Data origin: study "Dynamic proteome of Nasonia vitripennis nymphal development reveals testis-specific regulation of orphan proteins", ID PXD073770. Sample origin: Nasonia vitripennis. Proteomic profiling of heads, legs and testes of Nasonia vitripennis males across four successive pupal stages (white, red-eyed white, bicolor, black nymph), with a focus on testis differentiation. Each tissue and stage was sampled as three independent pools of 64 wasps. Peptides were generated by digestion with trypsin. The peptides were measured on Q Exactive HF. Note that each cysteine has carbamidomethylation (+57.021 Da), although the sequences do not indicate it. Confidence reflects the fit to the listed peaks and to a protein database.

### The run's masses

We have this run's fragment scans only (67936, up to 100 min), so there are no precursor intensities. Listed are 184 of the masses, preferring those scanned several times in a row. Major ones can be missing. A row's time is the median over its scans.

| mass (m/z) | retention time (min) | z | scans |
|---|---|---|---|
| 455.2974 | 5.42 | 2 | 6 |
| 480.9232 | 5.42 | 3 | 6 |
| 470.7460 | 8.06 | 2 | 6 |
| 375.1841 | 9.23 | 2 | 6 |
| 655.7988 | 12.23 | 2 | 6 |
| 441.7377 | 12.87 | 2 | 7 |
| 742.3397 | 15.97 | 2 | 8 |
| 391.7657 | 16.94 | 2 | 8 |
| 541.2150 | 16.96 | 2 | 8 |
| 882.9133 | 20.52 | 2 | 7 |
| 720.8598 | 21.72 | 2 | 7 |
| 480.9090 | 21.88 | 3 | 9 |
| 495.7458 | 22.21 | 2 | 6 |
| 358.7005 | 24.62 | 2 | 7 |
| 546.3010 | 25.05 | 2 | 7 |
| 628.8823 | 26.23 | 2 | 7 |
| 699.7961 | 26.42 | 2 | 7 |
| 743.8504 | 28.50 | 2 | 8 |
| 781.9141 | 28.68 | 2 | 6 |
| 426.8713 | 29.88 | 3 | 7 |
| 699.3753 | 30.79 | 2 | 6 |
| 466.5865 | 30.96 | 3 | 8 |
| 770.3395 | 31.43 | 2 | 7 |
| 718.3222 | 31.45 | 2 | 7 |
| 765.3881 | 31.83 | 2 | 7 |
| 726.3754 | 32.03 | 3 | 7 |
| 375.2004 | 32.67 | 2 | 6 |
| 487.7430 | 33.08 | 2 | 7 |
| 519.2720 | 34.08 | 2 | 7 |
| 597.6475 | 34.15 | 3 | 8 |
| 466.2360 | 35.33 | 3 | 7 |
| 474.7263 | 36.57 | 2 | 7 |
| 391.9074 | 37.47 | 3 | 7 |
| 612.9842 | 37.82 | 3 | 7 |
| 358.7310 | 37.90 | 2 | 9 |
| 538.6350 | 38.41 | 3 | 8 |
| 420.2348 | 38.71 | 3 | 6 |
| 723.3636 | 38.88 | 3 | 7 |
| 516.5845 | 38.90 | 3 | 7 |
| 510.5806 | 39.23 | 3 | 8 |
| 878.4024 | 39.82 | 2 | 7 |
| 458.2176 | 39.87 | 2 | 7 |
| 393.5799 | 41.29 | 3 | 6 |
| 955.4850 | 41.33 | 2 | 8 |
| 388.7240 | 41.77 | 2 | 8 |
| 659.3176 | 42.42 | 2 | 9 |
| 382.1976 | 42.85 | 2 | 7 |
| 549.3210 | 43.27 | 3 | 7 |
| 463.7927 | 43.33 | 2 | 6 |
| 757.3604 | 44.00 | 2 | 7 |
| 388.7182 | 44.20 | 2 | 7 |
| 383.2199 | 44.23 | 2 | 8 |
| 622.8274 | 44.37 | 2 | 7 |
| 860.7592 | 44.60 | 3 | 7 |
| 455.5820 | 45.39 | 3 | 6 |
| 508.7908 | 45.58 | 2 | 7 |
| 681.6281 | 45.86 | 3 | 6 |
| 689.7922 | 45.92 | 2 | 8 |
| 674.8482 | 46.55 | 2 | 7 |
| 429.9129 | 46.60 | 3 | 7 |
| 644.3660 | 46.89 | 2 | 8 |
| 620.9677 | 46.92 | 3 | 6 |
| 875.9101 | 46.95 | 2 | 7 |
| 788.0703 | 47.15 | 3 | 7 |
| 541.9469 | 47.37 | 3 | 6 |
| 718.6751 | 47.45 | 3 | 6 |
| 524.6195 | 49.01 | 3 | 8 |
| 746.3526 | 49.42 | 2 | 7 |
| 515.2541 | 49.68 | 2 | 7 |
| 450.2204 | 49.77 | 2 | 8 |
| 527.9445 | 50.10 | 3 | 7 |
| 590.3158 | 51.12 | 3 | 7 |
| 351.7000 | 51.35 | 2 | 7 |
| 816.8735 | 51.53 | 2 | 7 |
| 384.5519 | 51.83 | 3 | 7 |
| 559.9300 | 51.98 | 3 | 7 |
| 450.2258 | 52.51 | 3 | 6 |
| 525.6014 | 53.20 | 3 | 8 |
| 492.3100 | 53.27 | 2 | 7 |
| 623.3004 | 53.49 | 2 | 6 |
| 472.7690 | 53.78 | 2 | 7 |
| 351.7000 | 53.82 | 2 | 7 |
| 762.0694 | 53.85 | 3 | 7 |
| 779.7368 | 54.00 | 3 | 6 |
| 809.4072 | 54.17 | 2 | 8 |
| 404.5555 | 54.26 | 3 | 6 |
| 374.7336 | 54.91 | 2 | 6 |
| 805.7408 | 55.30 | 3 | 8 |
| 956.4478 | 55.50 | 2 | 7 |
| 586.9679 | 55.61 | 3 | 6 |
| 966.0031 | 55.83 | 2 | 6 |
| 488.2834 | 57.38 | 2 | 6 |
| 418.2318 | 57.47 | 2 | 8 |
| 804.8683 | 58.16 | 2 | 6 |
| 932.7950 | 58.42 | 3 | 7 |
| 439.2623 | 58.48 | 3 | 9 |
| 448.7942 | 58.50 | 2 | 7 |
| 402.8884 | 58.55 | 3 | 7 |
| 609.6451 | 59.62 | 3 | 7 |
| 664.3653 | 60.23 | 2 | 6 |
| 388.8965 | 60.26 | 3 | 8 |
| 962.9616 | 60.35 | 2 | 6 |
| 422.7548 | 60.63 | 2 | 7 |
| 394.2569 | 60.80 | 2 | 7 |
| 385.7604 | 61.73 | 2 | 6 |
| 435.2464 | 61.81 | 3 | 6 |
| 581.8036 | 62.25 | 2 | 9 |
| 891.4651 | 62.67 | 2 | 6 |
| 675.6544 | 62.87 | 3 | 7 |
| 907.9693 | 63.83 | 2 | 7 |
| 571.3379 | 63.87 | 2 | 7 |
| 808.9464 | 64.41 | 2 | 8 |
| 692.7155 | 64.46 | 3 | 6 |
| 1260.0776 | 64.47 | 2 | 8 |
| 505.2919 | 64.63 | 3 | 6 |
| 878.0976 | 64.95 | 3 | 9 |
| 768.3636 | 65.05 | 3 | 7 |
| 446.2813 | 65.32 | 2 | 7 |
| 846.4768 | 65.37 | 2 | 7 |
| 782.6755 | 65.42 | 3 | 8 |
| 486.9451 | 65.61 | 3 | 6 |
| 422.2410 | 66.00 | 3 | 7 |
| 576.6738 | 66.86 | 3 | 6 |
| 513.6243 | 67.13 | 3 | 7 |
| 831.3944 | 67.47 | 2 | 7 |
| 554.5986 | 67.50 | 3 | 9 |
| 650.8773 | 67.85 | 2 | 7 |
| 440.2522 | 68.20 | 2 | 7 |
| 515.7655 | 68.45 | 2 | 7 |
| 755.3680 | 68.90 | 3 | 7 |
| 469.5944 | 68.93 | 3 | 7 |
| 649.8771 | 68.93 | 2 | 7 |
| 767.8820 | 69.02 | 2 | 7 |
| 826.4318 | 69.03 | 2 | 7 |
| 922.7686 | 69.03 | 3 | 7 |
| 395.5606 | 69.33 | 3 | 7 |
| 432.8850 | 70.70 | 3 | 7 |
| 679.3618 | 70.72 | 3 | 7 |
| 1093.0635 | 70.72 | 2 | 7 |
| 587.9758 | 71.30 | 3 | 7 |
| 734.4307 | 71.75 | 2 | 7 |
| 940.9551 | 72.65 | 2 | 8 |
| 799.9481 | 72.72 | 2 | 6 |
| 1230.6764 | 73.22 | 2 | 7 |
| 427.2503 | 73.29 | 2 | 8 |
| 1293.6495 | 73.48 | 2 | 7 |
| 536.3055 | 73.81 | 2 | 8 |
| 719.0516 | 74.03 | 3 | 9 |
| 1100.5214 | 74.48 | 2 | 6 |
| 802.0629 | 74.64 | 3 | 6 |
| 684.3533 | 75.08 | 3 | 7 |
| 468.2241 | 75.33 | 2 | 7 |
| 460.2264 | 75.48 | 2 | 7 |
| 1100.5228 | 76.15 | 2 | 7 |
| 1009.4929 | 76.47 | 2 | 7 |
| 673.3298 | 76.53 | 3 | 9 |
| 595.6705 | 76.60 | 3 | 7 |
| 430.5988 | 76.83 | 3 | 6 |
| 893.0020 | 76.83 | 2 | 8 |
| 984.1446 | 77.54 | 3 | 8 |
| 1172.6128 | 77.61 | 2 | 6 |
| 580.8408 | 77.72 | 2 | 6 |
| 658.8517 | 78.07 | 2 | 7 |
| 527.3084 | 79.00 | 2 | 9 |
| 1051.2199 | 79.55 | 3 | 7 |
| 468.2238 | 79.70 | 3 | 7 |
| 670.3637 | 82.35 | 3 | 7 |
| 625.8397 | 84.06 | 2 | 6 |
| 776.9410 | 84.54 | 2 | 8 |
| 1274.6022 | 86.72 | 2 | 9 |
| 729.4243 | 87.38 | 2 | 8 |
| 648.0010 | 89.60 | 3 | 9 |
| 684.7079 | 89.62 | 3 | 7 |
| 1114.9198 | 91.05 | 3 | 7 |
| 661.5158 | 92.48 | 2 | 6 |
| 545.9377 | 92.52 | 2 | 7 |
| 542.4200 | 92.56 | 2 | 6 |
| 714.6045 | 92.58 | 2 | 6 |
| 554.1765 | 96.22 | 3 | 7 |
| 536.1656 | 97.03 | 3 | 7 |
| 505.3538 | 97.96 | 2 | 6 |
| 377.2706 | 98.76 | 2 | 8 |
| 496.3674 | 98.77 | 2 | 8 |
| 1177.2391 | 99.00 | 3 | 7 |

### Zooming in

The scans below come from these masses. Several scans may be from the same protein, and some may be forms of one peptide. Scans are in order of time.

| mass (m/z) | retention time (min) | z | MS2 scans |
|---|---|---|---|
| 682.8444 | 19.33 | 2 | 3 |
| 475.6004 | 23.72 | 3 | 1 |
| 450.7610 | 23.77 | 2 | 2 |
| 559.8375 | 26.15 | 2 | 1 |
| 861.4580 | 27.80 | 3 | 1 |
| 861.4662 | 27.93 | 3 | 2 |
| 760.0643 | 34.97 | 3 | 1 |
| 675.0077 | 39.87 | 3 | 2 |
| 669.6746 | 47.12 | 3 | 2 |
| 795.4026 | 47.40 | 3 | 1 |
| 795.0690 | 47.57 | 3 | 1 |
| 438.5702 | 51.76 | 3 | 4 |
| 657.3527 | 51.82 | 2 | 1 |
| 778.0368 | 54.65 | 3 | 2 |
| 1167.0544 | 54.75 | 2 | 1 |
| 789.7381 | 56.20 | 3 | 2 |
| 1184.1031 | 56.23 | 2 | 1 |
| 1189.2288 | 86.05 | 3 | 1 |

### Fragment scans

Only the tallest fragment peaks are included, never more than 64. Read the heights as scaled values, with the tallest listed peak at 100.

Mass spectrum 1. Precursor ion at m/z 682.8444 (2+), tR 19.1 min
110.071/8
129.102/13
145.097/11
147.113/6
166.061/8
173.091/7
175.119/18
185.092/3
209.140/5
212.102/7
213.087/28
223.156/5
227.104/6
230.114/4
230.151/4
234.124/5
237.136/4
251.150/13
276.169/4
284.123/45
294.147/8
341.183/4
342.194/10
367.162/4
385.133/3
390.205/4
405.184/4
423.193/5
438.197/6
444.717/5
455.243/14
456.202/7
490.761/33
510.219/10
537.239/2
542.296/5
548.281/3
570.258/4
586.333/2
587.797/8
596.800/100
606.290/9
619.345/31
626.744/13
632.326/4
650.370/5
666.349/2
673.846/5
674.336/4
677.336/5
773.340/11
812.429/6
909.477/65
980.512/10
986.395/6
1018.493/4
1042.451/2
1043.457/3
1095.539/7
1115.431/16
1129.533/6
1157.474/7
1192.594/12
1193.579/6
Annotation: 175.12 is y1 | 586.33 is y5 | 342.19 is y6++ | 812.43 is y7 | 909.48 is y8 | 455.24 is y8++ | 980.51 is y9 | 490.76 is y9++ | 1095.54 is y10 | 1192.59 is y11 | 596.80 is y11++ | 632.33 is y12++ | 173.09 is b2 | 666.35 is y6-NH3 | 587.80 is y11-H2O++ | 367.16 is b4-H2O | 438.20 is b5-H2O | 145.10 is a2 | 674.34 is precursor-NH3++ | 185.09 is PD-CO internal | 213.09 is PD internal | 227.10 is PE internal | 284.12 is APD internal | 510.22 is PDAPE internal
Assignment: TAPDAPEPPKADR, secure, 99%
Source protein: non-specific serine/threonine protein kinase (A0A7M7T6N7)

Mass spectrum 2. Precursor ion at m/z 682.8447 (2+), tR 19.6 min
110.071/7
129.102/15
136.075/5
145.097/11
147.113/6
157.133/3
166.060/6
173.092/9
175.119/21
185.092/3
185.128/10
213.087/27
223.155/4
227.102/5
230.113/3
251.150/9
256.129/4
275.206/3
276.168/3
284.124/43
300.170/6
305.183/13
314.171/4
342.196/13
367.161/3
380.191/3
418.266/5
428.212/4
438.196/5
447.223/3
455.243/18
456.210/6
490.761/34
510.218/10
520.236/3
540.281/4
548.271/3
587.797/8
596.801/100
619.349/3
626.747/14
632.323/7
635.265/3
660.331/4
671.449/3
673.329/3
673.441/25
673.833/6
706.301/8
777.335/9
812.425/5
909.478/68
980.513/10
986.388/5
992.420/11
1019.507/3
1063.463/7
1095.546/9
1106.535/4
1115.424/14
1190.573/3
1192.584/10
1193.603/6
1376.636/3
Same precursor as scan 1 and at about the same time. The peaks in common include scan 1's y8, y8++, y9, y9++, y10, y11, y11++ and y12++.
Annotation: 175.12 is y1 | 342.20 is y6++ | 812.43 is y7 | 909.48 is y8 | 455.24 is y8++ | 980.51 is y9 | 490.76 is y9++ | 1095.55 is y10 | 548.27 is y10++ | 1192.58 is y11 | 596.80 is y11++ | 632.32 is y12++ | 173.09 is b2 | 456.21 is b5 | 1190.57 is b12 | 587.80 is y11-H2O++ | 367.16 is b4-H2O | 438.20 is b5-H2O | 145.10 is a2 | 428.21 is a5 | 673.83 is precursor-H2O++ | 185.09 is PD-CO internal | 213.09 is PD internal | 227.10 is PE internal | 284.12 is APD internal | 510.22 is PDAPE internal
Assignment: TAPDAPEPPKADR, secure, 99%
Source protein: non-specific serine/threonine protein kinase (A0A7M7T6N7)

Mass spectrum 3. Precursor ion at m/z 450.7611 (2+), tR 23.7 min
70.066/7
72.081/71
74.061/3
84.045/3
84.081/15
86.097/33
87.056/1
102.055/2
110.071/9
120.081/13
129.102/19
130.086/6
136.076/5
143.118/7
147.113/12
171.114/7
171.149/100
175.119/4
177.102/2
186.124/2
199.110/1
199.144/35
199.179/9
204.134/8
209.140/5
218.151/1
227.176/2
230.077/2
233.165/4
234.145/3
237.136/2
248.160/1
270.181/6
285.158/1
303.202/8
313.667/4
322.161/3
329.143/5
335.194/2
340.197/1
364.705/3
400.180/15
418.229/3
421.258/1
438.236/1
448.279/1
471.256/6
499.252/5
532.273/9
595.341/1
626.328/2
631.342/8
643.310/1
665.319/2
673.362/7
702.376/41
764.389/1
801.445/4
Annotation: 147.11 is y1 | 204.13 is y2 | 303.20 is y3 | 418.23 is y4 | 532.27 is y5 | 631.34 is y6 | 702.38 is y7 | 801.45 is y8 | 199.14 is b2 | 270.18 is b3 | 129.10 is y1-H2O | 130.09 is y1-NH3 | 186.12 is y2-H2O | 171.15 is a2 | 143.12 is VA-CO internal | 171.11 is VA internal | 230.08 is ND internal | 329.14 is VND internal | 400.18 is AVND internal | 72.08 is Imm-V | 84.08 is Imm-K-NH3 | 87.06 is Imm-N
Assignment: VVAVNDVGK, secure, 99%
Source protein: non-specific serine/threonine protein kinase (A0A7M7T6N7)

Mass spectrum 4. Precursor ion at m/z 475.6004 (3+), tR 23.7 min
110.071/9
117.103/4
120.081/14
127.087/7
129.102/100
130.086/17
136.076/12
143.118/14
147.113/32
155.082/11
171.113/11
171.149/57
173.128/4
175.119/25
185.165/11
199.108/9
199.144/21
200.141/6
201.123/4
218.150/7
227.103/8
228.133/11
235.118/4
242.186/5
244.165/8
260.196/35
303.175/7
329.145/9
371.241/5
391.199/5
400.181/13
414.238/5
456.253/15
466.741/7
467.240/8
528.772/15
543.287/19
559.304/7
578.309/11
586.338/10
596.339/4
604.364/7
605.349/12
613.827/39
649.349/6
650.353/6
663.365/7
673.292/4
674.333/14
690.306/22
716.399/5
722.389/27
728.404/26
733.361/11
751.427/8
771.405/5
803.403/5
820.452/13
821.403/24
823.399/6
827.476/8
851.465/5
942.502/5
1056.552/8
Relative to scan 3, the neutral mass is about 524.27 Da heavier. Recurring here: that scan's b2. Moved by the same mass: scan 3's y2 to 728.40 (y7 here), y3 to 827.48 (y8 here), y4 to 942.50 (y9 here), y5 to 1056.55 (y10 here).
Annotation: 175.12 is y1 | 456.25 is y4 | 543.29 is y5 | 728.40 is y7 | 827.48 is y8 | 414.24 is y8++ | 942.50 is y9 | 1056.55 is y10 | 528.77 is y10++ | 578.31 is y11++ | 613.83 is y12++ | 663.37 is y13++ | 199.14 is b2 | 171.15 is a2 | 242.19 is a3 | 329.15 is VND internal | 400.18 is AVND internal
Assignment: VVAVNDVGKSPPSR, secure, 99%
Source protein: non-specific serine/threonine protein kinase (A0A7M7T6N7)

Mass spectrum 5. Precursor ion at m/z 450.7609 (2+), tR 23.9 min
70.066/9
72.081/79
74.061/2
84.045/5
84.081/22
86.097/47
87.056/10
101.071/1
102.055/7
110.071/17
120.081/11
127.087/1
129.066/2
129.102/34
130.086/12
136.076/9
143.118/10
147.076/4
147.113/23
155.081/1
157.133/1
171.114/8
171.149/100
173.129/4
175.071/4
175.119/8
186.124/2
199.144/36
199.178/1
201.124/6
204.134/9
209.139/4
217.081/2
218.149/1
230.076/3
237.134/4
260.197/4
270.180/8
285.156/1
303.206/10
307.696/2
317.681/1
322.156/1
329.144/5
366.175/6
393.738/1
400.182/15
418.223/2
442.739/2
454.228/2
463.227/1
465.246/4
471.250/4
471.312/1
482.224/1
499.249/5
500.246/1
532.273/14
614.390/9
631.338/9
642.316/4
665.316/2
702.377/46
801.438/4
The same precursor as scan 3 and at about the same time. Shared peaks include that scan's y1, y2, y3, y4, y5, y6, y7 and y8.
Annotation: 147.11 is y1 | 204.13 is y2 | 303.21 is y3 | 418.22 is y4 | 532.27 is y5 | 631.34 is y6 | 702.38 is y7 | 801.44 is y8 | 199.14 is b2 | 270.18 is b3 | 129.10 is y1-H2O | 130.09 is y1-NH3 | 186.12 is y2-H2O | 171.15 is a2 | 143.12 is VA-CO internal | 171.11 is VA internal | 230.08 is ND internal | 285.16 is AVN internal | 329.14 is VND internal | 400.18 is AVND internal | 72.08 is Imm-V | 84.08 is Imm-K-NH3 | 87.06 is Imm-N
Assignment: VVAVNDVGK, secure, 99%
Source protein: non-specific serine/threonine protein kinase (A0A7M7T6N7)

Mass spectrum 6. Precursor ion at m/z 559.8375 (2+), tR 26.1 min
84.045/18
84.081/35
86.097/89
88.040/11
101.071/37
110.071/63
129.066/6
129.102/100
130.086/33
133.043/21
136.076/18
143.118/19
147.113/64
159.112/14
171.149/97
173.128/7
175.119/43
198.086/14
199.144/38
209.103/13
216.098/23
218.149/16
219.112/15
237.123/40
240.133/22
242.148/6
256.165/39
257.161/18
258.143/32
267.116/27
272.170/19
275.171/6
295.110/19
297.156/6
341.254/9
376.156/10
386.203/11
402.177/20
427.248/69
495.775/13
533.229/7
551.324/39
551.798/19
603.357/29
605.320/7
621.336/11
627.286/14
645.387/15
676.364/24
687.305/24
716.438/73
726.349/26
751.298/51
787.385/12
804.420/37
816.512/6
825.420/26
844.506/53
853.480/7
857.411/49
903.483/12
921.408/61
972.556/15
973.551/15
Annotation: 147.11 is y1 | 275.17 is y2 | 603.36 is b5 | 716.44 is b6 | 844.51 is b7 | 972.56 is b8 | 129.10 is y1-H2O | 130.09 is y1-NH3 | 257.16 is y2-H2O | 258.14 is y2-NH3 | 386.20 is y3-NH3 | 551.32 is precursor-NH3++ | 84.05 is Imm-Q-NH3 | 84.08 is Imm-K-NH3 | 86.10 is Imm-L/I | 101.07 is Imm-Q | 136.08 is Imm-Y | 973.55 is b8 iso1
Assignment: IRGYIIQQK, secure, 98%
Source protein: non-specific serine/threonine protein kinase (A0A7M7T6N7)
Likely interfering peptide: VVGIAM[Oxidation]ENDR (2+), giving 175.12 is y1 | 199.14 is b2 | 256.17 is b3 | 533.23 is y4 | 751.30 is y6 | 921.41 is y8

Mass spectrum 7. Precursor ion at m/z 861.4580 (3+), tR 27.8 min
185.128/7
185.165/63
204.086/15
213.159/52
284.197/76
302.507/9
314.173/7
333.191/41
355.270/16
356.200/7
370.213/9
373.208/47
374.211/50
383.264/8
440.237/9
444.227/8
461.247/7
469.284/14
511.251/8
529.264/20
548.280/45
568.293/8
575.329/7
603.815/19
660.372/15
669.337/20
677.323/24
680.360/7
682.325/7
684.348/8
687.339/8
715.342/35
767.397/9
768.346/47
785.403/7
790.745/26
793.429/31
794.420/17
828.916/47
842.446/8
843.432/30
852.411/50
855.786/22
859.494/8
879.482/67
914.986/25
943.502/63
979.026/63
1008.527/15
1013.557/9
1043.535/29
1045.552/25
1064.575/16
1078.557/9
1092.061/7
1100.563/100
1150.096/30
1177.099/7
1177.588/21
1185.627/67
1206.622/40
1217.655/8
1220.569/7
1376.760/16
Annotation: 440.24 is y3 | 568.29 is y5 | 669.34 is y6 | 879.48 is y8 | 1008.53 is y9 | 1206.62 is y11 | 603.82 is y11++ | 914.99 is y17++ | 943.50 is y18++ | 979.03 is y19++ | 1043.54 is y20++ | 1100.56 is y21++ | 1150.10 is y22++ | 1185.63 is y23++ | 790.75 is y23+++ | 213.16 is b2 | 284.20 is b3 | 383.26 is b4 | 1064.58 is b11 | 1376.76 is b14 | 1092.06 is y21-NH3++ | 1177.10 is y23-NH3++ | 680.36 is b7-NH3 | 185.17 is a2 | 355.27 is a4 | 855.79 is precursor-NH3+++ | 185.13 is IA internal | 469.28 is RPSK internal
Assignment: VIAVNEAGPGRPSKPTEPITAGHQR, probable, 90%
Source protein: non-specific serine/threonine protein kinase (A0A7M7T6N7)

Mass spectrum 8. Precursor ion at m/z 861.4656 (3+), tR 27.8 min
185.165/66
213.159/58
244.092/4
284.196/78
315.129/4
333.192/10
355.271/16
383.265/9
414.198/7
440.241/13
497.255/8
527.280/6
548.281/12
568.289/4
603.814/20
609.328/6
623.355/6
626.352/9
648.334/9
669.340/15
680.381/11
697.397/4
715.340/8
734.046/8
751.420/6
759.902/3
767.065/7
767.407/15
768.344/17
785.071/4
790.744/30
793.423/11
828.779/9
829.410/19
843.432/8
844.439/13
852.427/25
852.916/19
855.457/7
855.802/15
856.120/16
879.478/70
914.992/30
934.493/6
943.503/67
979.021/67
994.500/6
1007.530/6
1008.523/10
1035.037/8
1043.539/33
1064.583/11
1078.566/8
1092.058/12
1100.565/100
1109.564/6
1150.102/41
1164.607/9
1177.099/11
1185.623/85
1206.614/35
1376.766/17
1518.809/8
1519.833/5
Same precursor as scan 7 and at about the same time. Shared peaks include that scan's y17++, y18++, y19++, y20++, y21++, y22++, y23++ and y23+++.
Annotation: 440.24 is y3 | 497.26 is y4 | 568.29 is y5 | 669.34 is y6 | 879.48 is y8 | 1008.52 is y9 | 1109.56 is y10 | 1206.61 is y11 | 603.81 is y11++ | 1518.81 is y14 | 759.90 is y14++ | 914.99 is y17++ | 943.50 is y18++ | 979.02 is y19++ | 1043.54 is y20++ | 1100.57 is y21++ | 1150.10 is y22++ | 767.07 is y22+++ | 1185.62 is y23++ | 790.74 is y23+++ | 213.16 is b2 | 284.20 is b3 | 383.27 is b4 | 626.35 is b6 | 697.40 is b7 | 1064.58 is b11 | 1376.77 is b14 | 934.49 is y18-H2O++ | 1092.06 is y21-NH3++ | 1177.10 is y23-NH3++ | 609.33 is b6-NH3 | 680.38 is b14-NH3++ | 1035.04 is b21-NH3++ | 185.17 is a2 | 355.27 is a4 | 855.46 is precursor-H2O+++ | 855.80 is precursor-NH3+++ | 244.09 is NE internal | 315.13 is NEA internal | 414.20 is AVNE internal
Assignment: VIAVNEAGPGRPSKPTEPITAGHQR, secure, 99%
Source protein: non-specific serine/threonine protein kinase (A0A7M7T6N7)

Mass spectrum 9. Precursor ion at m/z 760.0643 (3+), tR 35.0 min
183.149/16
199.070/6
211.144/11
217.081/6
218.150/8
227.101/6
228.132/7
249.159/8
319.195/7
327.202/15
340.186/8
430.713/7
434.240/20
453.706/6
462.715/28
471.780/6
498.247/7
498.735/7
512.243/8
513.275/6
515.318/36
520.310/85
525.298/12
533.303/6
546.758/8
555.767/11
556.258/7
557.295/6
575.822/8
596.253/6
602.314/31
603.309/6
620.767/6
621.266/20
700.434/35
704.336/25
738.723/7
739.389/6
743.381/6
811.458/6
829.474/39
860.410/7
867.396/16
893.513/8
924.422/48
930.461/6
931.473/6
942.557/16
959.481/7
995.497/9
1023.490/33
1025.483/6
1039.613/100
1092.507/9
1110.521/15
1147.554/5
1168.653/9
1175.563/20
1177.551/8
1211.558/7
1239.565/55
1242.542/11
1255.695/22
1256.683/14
Annotation: 218.15 is y2 | 319.20 is y3 | 515.32 is y5 | 700.43 is y7 | 829.47 is y8 | 942.56 is y9 | 471.78 is y9++ | 1039.61 is y10 | 520.31 is y10++ | 1168.65 is y11 | 1255.70 is y12 | 557.30 is b5 | 704.34 is b6 | 867.40 is b7 | 924.42 is b8 | 462.72 is b8++ | 1023.49 is b9 | 512.24 is b9++ | 1110.52 is b10 | 555.77 is b10++ | 1239.57 is b11 | 249.16 is y5-H2O++ | 811.46 is y8-H2O | 575.82 is y11-H2O++ | 453.71 is b8-H2O++ | 1092.51 is b10-H2O | 546.76 is b10-H2O++ | 1175.56 is b11-CH4SO | 995.50 is a9 | 738.72 is precursor-CH4SO+++ | 183.15 is PL-CO internal | 199.07 is SE-H2O internal | 211.14 is PL internal | 217.08 is SE internal | 227.10 is EP internal | 340.19 is EPL internal | 525.30 is PLEGK internal
Assignment: VRAETM[Oxidation]YGVSEPLEGKPVTAK, secure, 99%
Source protein: non-specific serine/threonine protein kinase (A0A7M7T6N7)

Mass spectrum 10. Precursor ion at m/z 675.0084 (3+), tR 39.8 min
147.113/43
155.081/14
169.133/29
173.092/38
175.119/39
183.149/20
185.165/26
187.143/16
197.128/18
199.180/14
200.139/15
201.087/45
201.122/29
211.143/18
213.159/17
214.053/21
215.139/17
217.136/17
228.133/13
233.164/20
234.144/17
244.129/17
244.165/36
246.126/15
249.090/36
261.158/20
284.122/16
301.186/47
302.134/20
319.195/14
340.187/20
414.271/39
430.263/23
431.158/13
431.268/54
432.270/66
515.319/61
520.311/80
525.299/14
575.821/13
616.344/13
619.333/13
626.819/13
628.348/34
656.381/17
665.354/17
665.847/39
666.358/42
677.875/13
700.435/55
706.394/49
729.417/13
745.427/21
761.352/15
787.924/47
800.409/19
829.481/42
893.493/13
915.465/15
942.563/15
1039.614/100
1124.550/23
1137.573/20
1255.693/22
Against scan 9, this peptide measures about 255.17 Da lighter. Recurring here: that scan's y3, y5, y7, y8, y9, y10, y10++ and y12. Moved by the same mass: scan 9's b5 to 302.13 (b3 here).
Annotation: 147.11 is y1 | 319.20 is y3 | 515.32 is y5 | 700.44 is y7 | 829.48 is y8 | 942.56 is y9 | 1039.61 is y10 | 520.31 is y10++ | 1255.69 is y12 | 628.35 is y12++ | 677.88 is y13++ | 706.39 is y14++ | 787.92 is y15++ | 201.09 is b2 | 302.13 is b3 | 200.14 is y2-H2O | 201.12 is y2-NH3 | 301.19 is y3-H2O | 575.82 is y11-H2O++ | 284.12 is b3-H2O | 431.16 is b4-H2O | 173.09 is a2 | 169.13 is PV-CO internal | 183.15 is PL-CO internal | 197.13 is PV internal | 211.14 is PL internal | 244.13 is GVS internal | 249.09 is TM[Oxidation] internal | 340.19 is EPL internal | 525.30 is PLEGK internal
Assignment: AETM[Oxidation]YGVSEPLEGKPVTAK, secure, 99%
Source protein: non-specific serine/threonine protein kinase (A0A7M7T6N7)

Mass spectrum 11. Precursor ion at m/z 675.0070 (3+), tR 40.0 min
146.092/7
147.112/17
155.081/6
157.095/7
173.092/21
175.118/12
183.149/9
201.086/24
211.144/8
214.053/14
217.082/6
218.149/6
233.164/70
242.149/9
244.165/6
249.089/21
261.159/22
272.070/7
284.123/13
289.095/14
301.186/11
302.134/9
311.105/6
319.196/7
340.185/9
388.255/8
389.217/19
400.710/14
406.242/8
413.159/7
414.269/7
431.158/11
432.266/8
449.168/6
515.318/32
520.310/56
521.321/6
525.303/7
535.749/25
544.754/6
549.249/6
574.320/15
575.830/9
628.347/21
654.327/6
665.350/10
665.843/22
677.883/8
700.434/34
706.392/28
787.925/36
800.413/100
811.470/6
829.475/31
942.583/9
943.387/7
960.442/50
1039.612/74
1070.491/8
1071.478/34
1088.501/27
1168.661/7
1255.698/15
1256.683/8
Same precursor as scan 10 and at about the same time. The peaks in common include scan 10's y8, y10, y10++, y12, y12++, y13++, y14++ and y15++.
Annotation: 147.11 is y1 | 218.15 is y2 | 319.20 is y3 | 515.32 is y5 | 700.43 is y7 | 829.48 is y8 | 1039.61 is y10 | 520.31 is y10++ | 1168.66 is y11 | 1255.70 is y12 | 628.35 is y12++ | 677.88 is y13++ | 706.39 is y14++ | 787.93 is y15++ | 201.09 is b2 | 302.13 is b3 | 449.17 is b4 | 301.19 is y3-H2O | 811.47 is y8-H2O | 575.83 is y11-H2O++ | 284.12 is b3-H2O | 431.16 is b4-H2O | 173.09 is a2 | 157.10 is GV internal | 183.15 is PL-CO internal | 211.14 is PL internal | 217.08 is SE internal | 249.09 is TM[Oxidation] internal | 311.11 is M[Oxidation]Y internal | 340.19 is EPL internal | 525.30 is PLEGK internal
Assignment: AETM[Oxidation]YGVSEPLEGKPVTAK, secure, 99%
Source protein: non-specific serine/threonine protein kinase (A0A7M7T6N7)

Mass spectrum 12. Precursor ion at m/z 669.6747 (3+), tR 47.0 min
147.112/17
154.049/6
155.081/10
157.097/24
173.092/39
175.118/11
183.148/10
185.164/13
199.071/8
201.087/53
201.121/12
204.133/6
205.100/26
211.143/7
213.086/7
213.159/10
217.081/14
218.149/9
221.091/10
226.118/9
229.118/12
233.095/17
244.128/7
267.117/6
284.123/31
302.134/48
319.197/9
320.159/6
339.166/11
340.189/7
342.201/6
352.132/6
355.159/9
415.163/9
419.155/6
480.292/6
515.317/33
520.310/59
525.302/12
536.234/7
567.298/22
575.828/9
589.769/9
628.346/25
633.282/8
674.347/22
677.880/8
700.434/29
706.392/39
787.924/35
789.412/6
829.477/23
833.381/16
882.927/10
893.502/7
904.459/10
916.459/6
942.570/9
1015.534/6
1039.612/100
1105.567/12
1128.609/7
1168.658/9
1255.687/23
Compared with scan 11, the neutral mass is about 16.00 Da lighter. Recurring here: scan 11's y10, y10++, y11, y12, y12++, y13++, y14++ and y15++.
Annotation: 147.11 is y1 | 218.15 is y2 | 319.20 is y3 | 515.32 is y5 | 700.43 is y7 | 829.48 is y8 | 1039.61 is y10 | 520.31 is y10++ | 1168.66 is y11 | 1255.69 is y12 | 628.35 is y12++ | 677.88 is y13++ | 706.39 is y14++ | 787.92 is y15++ | 201.09 is b2 | 302.13 is b3 | 201.12 is y2-NH3 | 575.83 is y11-H2O++ | 284.12 is b3-H2O | 415.16 is b4-H2O | 173.09 is a2 | 157.10 is GV internal | 183.15 is PL-CO internal | 199.07 is SE-H2O internal | 205.10 is TM-CO internal | 211.14 is PL internal | 217.08 is SE internal | 221.09 is YG internal | 226.12 is GVS-H2O internal | 233.10 is TM internal | 244.13 is GVS internal | 320.16 is YGV internal | 352.13 is MYG internal | 525.30 is PLEGK internal
Assignment: AETMYGVSEPLEGKPVTAK, secure, 99%
Source protein: non-specific serine/threonine protein kinase (A0A7M7T6N7)

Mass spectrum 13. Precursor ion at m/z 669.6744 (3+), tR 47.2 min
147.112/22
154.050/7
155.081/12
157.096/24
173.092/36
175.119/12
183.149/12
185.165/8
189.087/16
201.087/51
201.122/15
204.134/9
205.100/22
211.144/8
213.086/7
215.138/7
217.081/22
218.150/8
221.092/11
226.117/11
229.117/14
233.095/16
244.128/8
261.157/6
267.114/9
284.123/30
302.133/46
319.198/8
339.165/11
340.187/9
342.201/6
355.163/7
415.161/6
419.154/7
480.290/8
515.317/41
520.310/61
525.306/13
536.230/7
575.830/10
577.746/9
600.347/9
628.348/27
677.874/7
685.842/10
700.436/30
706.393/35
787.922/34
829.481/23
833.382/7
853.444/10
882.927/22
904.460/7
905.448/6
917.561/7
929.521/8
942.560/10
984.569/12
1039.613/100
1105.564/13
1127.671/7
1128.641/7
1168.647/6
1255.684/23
Same precursor as scan 12 and at about the same time. Recurring here: that scan's y8, y10, y10++, y11, y12, y12++, y14++ and y15++.
Annotation: 147.11 is y1 | 218.15 is y2 | 319.20 is y3 | 515.32 is y5 | 700.44 is y7 | 829.48 is y8 | 942.56 is y9 | 1039.61 is y10 | 520.31 is y10++ | 1168.65 is y11 | 1255.68 is y12 | 628.35 is y12++ | 706.39 is y14++ | 787.92 is y15++ | 853.44 is y16++ | 201.09 is b2 | 302.13 is b3 | 201.12 is y2-NH3 | 575.83 is y11-H2O++ | 284.12 is b3-H2O | 415.16 is b4-H2O | 173.09 is a2 | 157.10 is GV internal | 183.15 is PL-CO internal | 189.09 is SE-CO internal | 205.10 is TM-CO internal | 211.14 is PL internal | 217.08 is SE internal | 221.09 is YG internal | 226.12 is GVS-H2O internal | 233.10 is TM internal | 244.13 is GVS internal | 340.19 is EPL internal | 525.31 is PLEGK internal
Assignment: AETMYGVSEPLEGKPVTAK, secure, 99%
Source protein: non-specific serine/threonine protein kinase (A0A7M7T6N7)

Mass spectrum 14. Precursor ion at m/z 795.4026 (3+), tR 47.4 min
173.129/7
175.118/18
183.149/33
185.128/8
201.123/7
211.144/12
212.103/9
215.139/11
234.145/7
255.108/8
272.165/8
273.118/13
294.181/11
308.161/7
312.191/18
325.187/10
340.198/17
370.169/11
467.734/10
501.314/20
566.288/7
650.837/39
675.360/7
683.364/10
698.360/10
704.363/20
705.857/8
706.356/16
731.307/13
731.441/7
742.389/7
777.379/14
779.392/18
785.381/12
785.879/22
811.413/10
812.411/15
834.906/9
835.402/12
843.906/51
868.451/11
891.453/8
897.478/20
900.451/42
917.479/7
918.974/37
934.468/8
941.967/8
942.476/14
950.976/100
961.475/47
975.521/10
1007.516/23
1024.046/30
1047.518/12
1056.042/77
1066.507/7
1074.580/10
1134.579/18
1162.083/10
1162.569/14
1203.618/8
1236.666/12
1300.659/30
Annotation: 175.12 is y1 | 501.31 is y5 | 961.48 is y9 | 1203.62 is y11 | 1300.66 is y12 | 650.84 is y12++ | 779.39 is y14++ | 843.91 is y15++ | 900.45 is y16++ | 950.98 is y17++ | 1007.52 is y18++ | 1056.04 is y19++ | 704.36 is y19+++ | 273.12 is b3 | 370.17 is b4 | 897.48 is y9-CH4SO | 1236.67 is y12-CH4SO | 705.86 is y13-H2O++ | 706.36 is y13-NH3++ | 834.91 is y15-H2O++ | 835.40 is y15-NH3++ | 868.45 is y16-CH4SO++ | 891.45 is y16-H2O++ | 918.97 is y17-CH4SO++ | 941.97 is y17-H2O++ | 975.52 is y18-CH4SO++ | 1024.05 is y19-CH4SO++ | 1047.52 is y19-NH3++ | 255.11 is b3-H2O | 566.29 is b6-H2O | 1066.51 is b10-NH3 | 1162.57 is b11-H2O | 183.15 is PI-CO internal | 211.14 is PI internal | 212.10 is NP internal | 215.14 is IT internal | 294.18 is PIT-H2O internal | 312.19 is PIT internal | 325.19 is NPI internal | 340.20 is PNK internal | 683.36 is PITIEE internal | 942.48 is y17-H2O++ iso1
Assignment: ASNPITIEEQPNKPTM[Oxidation]DLGGVR via the M+1 peak, secure, 98%
Source protein: non-specific serine/threonine protein kinase (A0A7M7T6N7)

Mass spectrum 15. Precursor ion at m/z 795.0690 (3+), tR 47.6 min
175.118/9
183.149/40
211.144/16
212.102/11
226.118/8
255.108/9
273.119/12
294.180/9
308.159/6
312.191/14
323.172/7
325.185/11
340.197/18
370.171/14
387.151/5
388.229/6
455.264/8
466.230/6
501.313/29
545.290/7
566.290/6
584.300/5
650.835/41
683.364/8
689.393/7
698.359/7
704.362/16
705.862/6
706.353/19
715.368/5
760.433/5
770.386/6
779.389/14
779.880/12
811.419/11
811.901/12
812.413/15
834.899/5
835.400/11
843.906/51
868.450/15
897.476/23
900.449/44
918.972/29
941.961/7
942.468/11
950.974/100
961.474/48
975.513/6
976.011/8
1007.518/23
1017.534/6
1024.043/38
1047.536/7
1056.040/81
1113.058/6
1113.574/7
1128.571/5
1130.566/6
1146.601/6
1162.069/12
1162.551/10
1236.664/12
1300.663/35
Annotation: 175.12 is y1 | 388.23 is y4 | 501.31 is y5 | 961.47 is y9 | 545.29 is y10++ | 1300.66 is y12 | 650.84 is y12++ | 779.39 is y14++ | 843.91 is y15++ | 900.45 is y16++ | 950.97 is y17++ | 1007.52 is y18++ | 1056.04 is y19++ | 704.36 is y19+++ | 1113.06 is y20++ | 273.12 is b3 | 370.17 is b4 | 584.30 is b6 | 897.48 is y9-CH4SO | 1236.66 is y12-CH4SO | 705.86 is y13-H2O++ | 706.35 is y13-NH3++ | 770.39 is y14-H2O++ | 834.90 is y15-H2O++ | 835.40 is y15-NH3++ | 868.45 is y16-CH4SO++ | 918.97 is y17-CH4SO++ | 942.47 is y17-NH3++ | 975.51 is y18-CH4SO++ | 1024.04 is y19-CH4SO++ | 1047.54 is y19-NH3++ | 255.11 is b3-H2O | 466.23 is b5-NH3 | 566.29 is b6-H2O | 183.15 is PI-CO internal | 211.14 is PI internal | 212.10 is NP internal | 226.12 is QP internal | 294.18 is PIT-H2O internal | 312.19 is PIT internal | 325.19 is NPI internal | 340.20 is PNK internal | 387.15 is EEQ internal | 976.01 is y18-CH4SO++ iso1
Assignment: ASNPITIEEQPNKPTM[Oxidation]DLGGVR, secure, 99%
Source protein: non-specific serine/threonine protein kinase (A0A7M7T6N7)

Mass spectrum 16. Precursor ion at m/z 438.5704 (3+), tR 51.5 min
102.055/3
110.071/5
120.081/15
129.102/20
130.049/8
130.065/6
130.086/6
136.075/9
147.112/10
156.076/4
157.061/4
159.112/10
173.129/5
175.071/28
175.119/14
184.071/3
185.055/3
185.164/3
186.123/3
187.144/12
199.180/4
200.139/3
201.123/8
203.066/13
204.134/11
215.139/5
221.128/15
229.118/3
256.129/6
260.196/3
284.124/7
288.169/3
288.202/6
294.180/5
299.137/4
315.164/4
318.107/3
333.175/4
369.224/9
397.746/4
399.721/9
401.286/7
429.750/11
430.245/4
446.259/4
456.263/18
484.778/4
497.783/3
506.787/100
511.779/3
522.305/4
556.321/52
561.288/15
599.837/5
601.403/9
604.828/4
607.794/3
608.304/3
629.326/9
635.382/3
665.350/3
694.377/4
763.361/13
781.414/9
Annotation: 175.12 is y1 | 369.22 is y3 | 399.72 is y6++ | 456.26 is y7++ | 506.79 is y8++ | 556.32 is y9++ | 599.84 is y10++ | 203.07 is b2 | 694.38 is y5-NH3 | 781.41 is y6-NH3 | 497.78 is y8-H2O++ | 185.06 is b2-H2O | 284.12 is b3-H2O | 561.29 is b10-H2O++ | 175.07 is a2 | 173.13 is VT-CO internal | 187.14 is TL-CO internal | 201.12 is VT internal | 215.14 is TL internal
Assignment: DSVTLSWRPPR, secure, 99%
Source protein: non-specific serine/threonine protein kinase (A0A7M7T6N7)

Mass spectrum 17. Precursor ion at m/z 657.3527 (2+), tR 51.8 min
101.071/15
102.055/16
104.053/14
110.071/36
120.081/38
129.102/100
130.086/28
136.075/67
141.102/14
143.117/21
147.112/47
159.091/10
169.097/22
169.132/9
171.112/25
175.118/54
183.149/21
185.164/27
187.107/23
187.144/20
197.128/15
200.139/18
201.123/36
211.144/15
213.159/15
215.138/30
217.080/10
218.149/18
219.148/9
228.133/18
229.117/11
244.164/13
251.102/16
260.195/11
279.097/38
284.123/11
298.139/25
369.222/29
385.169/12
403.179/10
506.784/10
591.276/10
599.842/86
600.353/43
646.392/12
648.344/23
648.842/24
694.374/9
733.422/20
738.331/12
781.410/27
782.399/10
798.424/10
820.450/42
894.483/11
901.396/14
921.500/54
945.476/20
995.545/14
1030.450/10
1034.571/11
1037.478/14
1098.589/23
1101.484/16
The same neutral mass as scan 16, in a different charge state and at about the same time. The peaks in common include scan 16's y1, y3, y8++ and y10++.
Annotation: 175.12 is y1 | 369.22 is y3 | 798.42 is y6 | 506.78 is y8++ | 599.84 is y10++ | 403.18 is b4 | 945.48 is b8 | 694.37 is y5-NH3 | 781.41 is y6-NH3 | 894.48 is y7-NH3 | 995.55 is y8-NH3 | 284.12 is b3-H2O | 385.17 is b4-H2O | 648.34 is precursor-H2O++ | 648.84 is precursor-NH3++ | 159.09 is Imm-W
Assignment: DSVTLSWRPPR, secure, 99%
Source protein: non-specific serine/threonine protein kinase (A0A7M7T6N7)

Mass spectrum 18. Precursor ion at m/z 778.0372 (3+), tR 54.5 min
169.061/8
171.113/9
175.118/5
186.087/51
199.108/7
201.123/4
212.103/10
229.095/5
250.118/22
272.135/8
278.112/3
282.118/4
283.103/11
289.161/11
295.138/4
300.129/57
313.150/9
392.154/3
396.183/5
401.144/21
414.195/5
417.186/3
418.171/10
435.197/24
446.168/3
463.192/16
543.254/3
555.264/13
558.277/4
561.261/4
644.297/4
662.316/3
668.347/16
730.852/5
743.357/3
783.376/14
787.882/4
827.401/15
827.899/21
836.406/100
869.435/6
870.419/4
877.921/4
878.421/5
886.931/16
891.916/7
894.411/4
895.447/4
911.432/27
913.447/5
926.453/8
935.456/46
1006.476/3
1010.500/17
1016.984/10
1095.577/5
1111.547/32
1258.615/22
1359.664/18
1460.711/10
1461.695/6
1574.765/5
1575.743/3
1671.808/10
Annotation: 175.12 is y1 | 289.16 is y3 | 555.26 is y5 | 668.35 is y6 | 783.38 is y7 | 911.43 is y8 | 1010.50 is y9 | 1111.55 is y10 | 1258.62 is y11 | 1359.66 is y12 | 1460.71 is y13 | 730.85 is y13++ | 1574.77 is y14 | 787.88 is y14++ | 1671.81 is y15 | 836.41 is y15++ | 886.93 is y16++ | 935.46 is y17++ | 1016.98 is y18++ | 186.09 is b2 | 300.13 is b3 | 463.19 is b4 | 894.41 is y8-NH3 | 827.40 is y15-H2O++ | 827.90 is y15-NH3++ | 877.92 is y16-H2O++ | 878.42 is y16-NH3++ | 926.45 is y17-H2O++ | 169.06 is b2-NH3 | 282.12 is b3-H2O | 283.10 is b3-NH3 | 446.17 is b4-NH3 | 272.14 is a3 | 435.20 is a4 | 171.11 is PT-CO internal | 199.11 is PT internal | 201.12 is TV internal | 212.10 is PN internal | 229.10 is NN internal | 250.12 is NY-CO internal | 278.11 is NY internal | 295.14 is TPN-H2O internal | 313.15 is TPN internal | 392.15 is NNY internal | 414.20 is TPNT internal | 662.32 is PNTTFT internal
Assignment: ANNYPTPNTTFTVQDLHEGGR, secure, 99%
Source protein: non-specific serine/threonine protein kinase (A0A7M7T6N7)

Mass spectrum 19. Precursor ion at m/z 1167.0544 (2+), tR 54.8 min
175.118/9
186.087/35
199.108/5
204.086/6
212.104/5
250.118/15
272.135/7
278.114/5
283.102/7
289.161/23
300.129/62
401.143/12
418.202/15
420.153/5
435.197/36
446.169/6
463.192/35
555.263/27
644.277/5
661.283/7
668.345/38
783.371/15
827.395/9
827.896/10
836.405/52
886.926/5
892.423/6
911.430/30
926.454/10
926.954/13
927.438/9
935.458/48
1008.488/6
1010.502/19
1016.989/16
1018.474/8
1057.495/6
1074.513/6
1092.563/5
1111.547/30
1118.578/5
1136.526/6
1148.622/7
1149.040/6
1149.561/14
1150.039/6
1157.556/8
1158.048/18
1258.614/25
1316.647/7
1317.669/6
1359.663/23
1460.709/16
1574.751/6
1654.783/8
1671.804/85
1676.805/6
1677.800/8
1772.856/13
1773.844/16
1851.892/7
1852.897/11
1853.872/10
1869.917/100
Annotation: 175.12 is y1 | 289.16 is y3 | 418.20 is y4 | 555.26 is y5 | 668.35 is y6 | 783.37 is y7 | 911.43 is y8 | 1010.50 is y9 | 1111.55 is y10 | 1258.61 is y11 | 1359.66 is y12 | 1460.71 is y13 | 1574.75 is y14 | 1671.80 is y15 | 836.41 is y15++ | 1772.86 is y16 | 886.93 is y16++ | 1869.92 is y17 | 935.46 is y17++ | 1016.99 is y18++ | 186.09 is b2 | 300.13 is b3 | 463.19 is b4 | 1654.78 is y15-NH3 | 827.40 is y15-H2O++ | 827.90 is y15-NH3++ | 1851.89 is y17-H2O | 926.45 is y17-H2O++ | 283.10 is b3-NH3 | 446.17 is b4-NH3 | 272.14 is a3 | 435.20 is a4 | 199.11 is PT internal | 212.10 is PN internal | 250.12 is NY-CO internal | 278.11 is NY internal | 926.95 is y17-H2O++ iso1 | 1773.84 is y16 iso1 | 1852.90 is y17-H2O iso1
Assignment: ANNYPTPNTTFTVQDLHEGGR via the M+1 peak, secure, 99%
Source protein: non-specific serine/threonine protein kinase (A0A7M7T6N7)

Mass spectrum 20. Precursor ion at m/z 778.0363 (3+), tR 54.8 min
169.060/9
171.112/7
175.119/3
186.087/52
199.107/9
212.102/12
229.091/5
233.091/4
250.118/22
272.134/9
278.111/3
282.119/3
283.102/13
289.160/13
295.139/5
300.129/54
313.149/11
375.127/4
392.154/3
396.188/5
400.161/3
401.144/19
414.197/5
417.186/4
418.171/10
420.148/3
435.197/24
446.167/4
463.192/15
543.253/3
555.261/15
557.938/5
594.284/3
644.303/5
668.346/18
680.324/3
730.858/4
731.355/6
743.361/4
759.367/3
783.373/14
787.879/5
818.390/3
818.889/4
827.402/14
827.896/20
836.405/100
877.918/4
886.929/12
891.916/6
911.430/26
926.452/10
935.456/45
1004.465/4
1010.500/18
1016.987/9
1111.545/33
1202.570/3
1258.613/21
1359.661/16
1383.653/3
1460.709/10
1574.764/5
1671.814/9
Same precursor as scan 18 and at about the same time. Recurring here: scan 18's y13++, y14, y14++, y15, y15++, y16++, y17++ and y18++.
Annotation: 175.12 is y1 | 289.16 is y3 | 555.26 is y5 | 668.35 is y6 | 783.37 is y7 | 911.43 is y8 | 1010.50 is y9 | 1111.55 is y10 | 1258.61 is y11 | 1359.66 is y12 | 1460.71 is y13 | 730.86 is y13++ | 1574.76 is y14 | 787.88 is y14++ | 1671.81 is y15 | 836.41 is y15++ | 886.93 is y16++ | 935.46 is y17++ | 1016.99 is y18++ | 186.09 is b2 | 300.13 is b3 | 463.19 is b4 | 827.40 is y15-H2O++ | 827.90 is y15-NH3++ | 877.92 is y16-H2O++ | 926.45 is y17-H2O++ | 169.06 is b2-NH3 | 282.12 is b3-H2O | 283.10 is b3-NH3 | 446.17 is b4-NH3 | 272.13 is a3 | 435.20 is a4 | 171.11 is PT-CO internal | 199.11 is PT internal | 212.10 is PN internal | 229.09 is NN internal | 250.12 is NY-CO internal | 278.11 is NY internal | 295.14 is TPN-H2O internal | 313.15 is TPN internal | 392.15 is NNY internal | 414.20 is TPNT internal | 731.36 is y13++ iso1
Assignment: ANNYPTPNTTFTVQDLHEGGR, secure, 99%
Source protein: non-specific serine/threonine protein kinase (A0A7M7T6N7)

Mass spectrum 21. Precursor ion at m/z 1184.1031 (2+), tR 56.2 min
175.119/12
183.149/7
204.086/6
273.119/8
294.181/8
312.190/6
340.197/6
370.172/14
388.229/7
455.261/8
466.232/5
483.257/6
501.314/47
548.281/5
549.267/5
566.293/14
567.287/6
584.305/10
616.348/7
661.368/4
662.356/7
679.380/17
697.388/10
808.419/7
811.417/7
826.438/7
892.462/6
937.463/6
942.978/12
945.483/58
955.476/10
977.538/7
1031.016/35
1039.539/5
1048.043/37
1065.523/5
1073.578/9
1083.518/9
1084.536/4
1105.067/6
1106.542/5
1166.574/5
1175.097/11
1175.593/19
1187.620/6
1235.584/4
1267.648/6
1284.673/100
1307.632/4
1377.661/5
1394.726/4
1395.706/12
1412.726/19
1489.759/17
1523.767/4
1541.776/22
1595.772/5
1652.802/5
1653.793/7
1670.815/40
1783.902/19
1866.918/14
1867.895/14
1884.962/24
Against scan 15, this peptide measures about 15.99 Da lighter. Recurring here: scan 15's b3, b4, b6, y1, y4 and y5. Moved by the same mass, divided by the ion's charge: that scan's y9 to 945.48, y12 to 1284.67, y16++ to 892.46, y17++ to 942.98, y19++ to 1048.04.
Annotation: 175.12 is y1 | 388.23 is y4 | 501.31 is y5 | 945.48 is y9 | 1073.58 is y10 | 1187.62 is y11 | 1284.67 is y12 | 1412.73 is y13 | 1541.78 is y14 | 1670.82 is y15 | 1783.90 is y16 | 892.46 is y16++ | 1884.96 is y17 | 942.98 is y17++ | 1048.04 is y19++ | 1105.07 is y20++ | 273.12 is b3 | 370.17 is b4 | 483.26 is b5 | 584.31 is b6 | 697.39 is b7 | 826.44 is b8 | 955.48 is b9 | 1267.65 is y12-NH3 | 1394.73 is y13-H2O | 1395.71 is y13-NH3 | 1523.77 is y14-H2O | 1652.80 is y15-H2O | 1653.79 is y15-NH3 | 1039.54 is y19-NH3++ | 466.23 is b5-NH3 | 566.29 is b6-H2O | 679.38 is b7-H2O | 808.42 is b8-H2O | 937.46 is b9-H2O | 1065.52 is b10-H2O | 455.26 is a5 | 1175.10 is precursor-H2O++ | 1175.59 is precursor-NH3++ | 294.18 is PIT-H2O internal | 312.19 is PIT internal | 340.20 is PNK internal
Assignment: ASNPITIEEQPNKPTMDLGGVR, secure, 99%
Source protein: non-specific serine/threonine protein kinase (A0A7M7T6N7)

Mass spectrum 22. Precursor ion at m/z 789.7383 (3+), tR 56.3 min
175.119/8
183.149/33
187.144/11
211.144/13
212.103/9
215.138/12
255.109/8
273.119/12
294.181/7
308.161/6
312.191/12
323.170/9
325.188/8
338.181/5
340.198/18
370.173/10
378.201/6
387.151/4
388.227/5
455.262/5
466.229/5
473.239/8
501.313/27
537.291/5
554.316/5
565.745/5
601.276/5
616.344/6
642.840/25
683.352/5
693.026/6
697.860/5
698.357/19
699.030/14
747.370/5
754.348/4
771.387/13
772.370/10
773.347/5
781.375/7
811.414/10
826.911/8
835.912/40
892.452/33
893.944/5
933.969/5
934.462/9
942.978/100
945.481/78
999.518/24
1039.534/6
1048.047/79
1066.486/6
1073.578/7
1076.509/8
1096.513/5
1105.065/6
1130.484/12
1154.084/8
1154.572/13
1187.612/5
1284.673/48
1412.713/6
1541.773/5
Same neutral mass as scan 21, at another charge and at about the same time. The peaks in common include that scan's y10, y11, y12, y14, y16++, y17++, y19++ and y20++.
Annotation: 175.12 is y1 | 388.23 is y4 | 501.31 is y5 | 616.34 is y6 | 945.48 is y9 | 473.24 is y9++ | 1073.58 is y10 | 537.29 is y10++ | 1187.61 is y11 | 1284.67 is y12 | 642.84 is y12++ | 1541.77 is y14 | 771.39 is y14++ | 835.91 is y15++ | 892.45 is y16++ | 942.98 is y17++ | 999.52 is y18++ | 1048.05 is y19++ | 699.03 is y19+++ | 1105.07 is y20++ | 273.12 is b3 | 370.17 is b4 | 697.86 is y13-H2O++ | 698.36 is y13-NH3++ | 826.91 is y15-H2O++ | 933.97 is y17-H2O++ | 934.46 is y17-NH3++ | 1039.53 is y19-NH3++ | 255.11 is b3-H2O | 466.23 is b5-NH3 | 183.15 is PI-CO internal | 187.14 is IT-CO internal | 211.14 is PI internal | 212.10 is NP internal | 215.14 is IT internal | 294.18 is PIT-H2O internal | 312.19 is PIT internal | 325.19 is NPI internal | 340.20 is PNK internal | 387.15 is EEQ internal | 554.32 is PITIE internal
Assignment: ASNPITIEEQPNKPTMDLGGVR, secure, 99%
Source protein: non-specific serine/threonine protein kinase (A0A7M7T6N7)

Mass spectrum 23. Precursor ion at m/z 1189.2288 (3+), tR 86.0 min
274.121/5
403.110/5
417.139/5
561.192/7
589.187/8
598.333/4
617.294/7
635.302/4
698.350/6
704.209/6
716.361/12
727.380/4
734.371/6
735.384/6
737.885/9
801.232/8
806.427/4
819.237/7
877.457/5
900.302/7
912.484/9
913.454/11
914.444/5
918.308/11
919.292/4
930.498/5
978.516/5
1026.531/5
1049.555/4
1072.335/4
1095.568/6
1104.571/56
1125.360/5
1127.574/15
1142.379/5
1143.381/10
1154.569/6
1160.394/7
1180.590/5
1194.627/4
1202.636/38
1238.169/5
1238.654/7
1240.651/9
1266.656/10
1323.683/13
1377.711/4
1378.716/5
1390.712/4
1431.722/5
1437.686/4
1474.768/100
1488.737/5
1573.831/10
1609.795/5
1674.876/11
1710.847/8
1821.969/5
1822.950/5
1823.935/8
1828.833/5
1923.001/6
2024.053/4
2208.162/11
Annotation: 598.33 is y4 | 727.38 is y5 | 913.45 is y7 | 1026.53 is y8 | 1127.57 is y9 | 1240.65 is y10 | 1377.71 is y11 | 1474.77 is y12 | 737.89 is y12++ | 1573.83 is y13 | 1674.88 is y14 | 1821.97 is y15 | 1923.00 is y16 | 2024.05 is y17 | 2208.16 is y19 | 1104.57 is y19++ | 1202.64 is y21++ | 1238.17 is y22++ | 1266.66 is y23++ | 1323.68 is y24++ | 403.11 is b4 | 589.19 is b5 | 704.21 is b6 | 819.24 is b7 | 918.31 is b8 | 1160.39 is b11 | 1095.57 is y19-H2O++ | 801.23 is b7-H2O | 900.30 is b8-H2O | 1072.34 is b10-NH3 | 1143.38 is b11-NH3 | 561.19 is a5 | 417.14 is DDW internal | 635.30 is PSTTFT internal | 1378.72 is y11 iso1
Assignment: GDDDWDDVNGAPVPSTTFTVPHLTLGEEYLFR via the M+2 peak, secure, 98%
Source protein: non-specific serine/threonine protein kinase (A0A7M7T6N7)

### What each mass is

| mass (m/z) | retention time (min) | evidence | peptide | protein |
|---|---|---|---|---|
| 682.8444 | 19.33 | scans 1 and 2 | TAPDAPEPPKADR | non-specific serine/threonine protein kinase (A0A7M7T6N7) |
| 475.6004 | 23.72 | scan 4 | VVAVNDVGKSPPSR | non-specific serine/threonine protein kinase (A0A7M7T6N7) |
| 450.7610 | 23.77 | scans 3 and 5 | VVAVNDVGK | non-specific serine/threonine protein kinase (A0A7M7T6N7) |
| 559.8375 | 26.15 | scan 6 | IRGYIIQQK | non-specific serine/threonine protein kinase (A0A7M7T6N7) |
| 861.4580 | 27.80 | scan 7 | VIAVNEAGPGRPSKPTEPITAGHQR | non-specific serine/threonine protein kinase (A0A7M7T6N7) |
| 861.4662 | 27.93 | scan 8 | VIAVNEAGPGRPSKPTEPITAGHQR | non-specific serine/threonine protein kinase (A0A7M7T6N7) |
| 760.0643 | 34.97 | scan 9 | VRAETM[Oxidation]YGVSEPLEGKPVTAK | non-specific serine/threonine protein kinase (A0A7M7T6N7) |
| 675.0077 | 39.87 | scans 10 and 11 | AETM[Oxidation]YGVSEPLEGKPVTAK | non-specific serine/threonine protein kinase (A0A7M7T6N7) |
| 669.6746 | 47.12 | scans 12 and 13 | AETMYGVSEPLEGKPVTAK | non-specific serine/threonine protein kinase (A0A7M7T6N7) |
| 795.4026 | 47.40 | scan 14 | ASNPITIEEQPNKPTM[Oxidation]DLGGVR via the M+1 peak | non-specific serine/threonine protein kinase (A0A7M7T6N7) |
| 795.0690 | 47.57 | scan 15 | ASNPITIEEQPNKPTM[Oxidation]DLGGVR | non-specific serine/threonine protein kinase (A0A7M7T6N7) |
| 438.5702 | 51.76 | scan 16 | DSVTLSWRPPR | non-specific serine/threonine protein kinase (A0A7M7T6N7) |
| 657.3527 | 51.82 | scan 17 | DSVTLSWRPPR | non-specific serine/threonine protein kinase (A0A7M7T6N7) |
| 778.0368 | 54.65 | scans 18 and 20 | ANNYPTPNTTFTVQDLHEGGR | non-specific serine/threonine protein kinase (A0A7M7T6N7) |
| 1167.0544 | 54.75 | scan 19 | ANNYPTPNTTFTVQDLHEGGR via the M+1 peak | non-specific serine/threonine protein kinase (A0A7M7T6N7) |
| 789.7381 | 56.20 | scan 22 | ASNPITIEEQPNKPTMDLGGVR | non-specific serine/threonine protein kinase (A0A7M7T6N7) |
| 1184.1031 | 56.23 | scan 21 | ASNPITIEEQPNKPTMDLGGVR | non-specific serine/threonine protein kinase (A0A7M7T6N7) |
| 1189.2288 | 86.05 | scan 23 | GDDDWDDVNGAPVPSTTFTVPHLTLGEEYLFR via the M+2 peak | non-specific serine/threonine protein kinase (A0A7M7T6N7) |

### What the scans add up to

- Scans 1, 2, 3, 4, 5, 6, 7, 8, 9, 10, 11, 12, 13, 14, 15, 16, 17, 18, 19, 20, 21, 22 and 23: 11 peptides of non-specific serine/threonine protein kinase (A0A7M7T6N7). These scans cover residues 6788-6808, 6862-6882, 6887-6924, 6928-6938, 6945-6953 and 6957-7024 of its 9453 residues.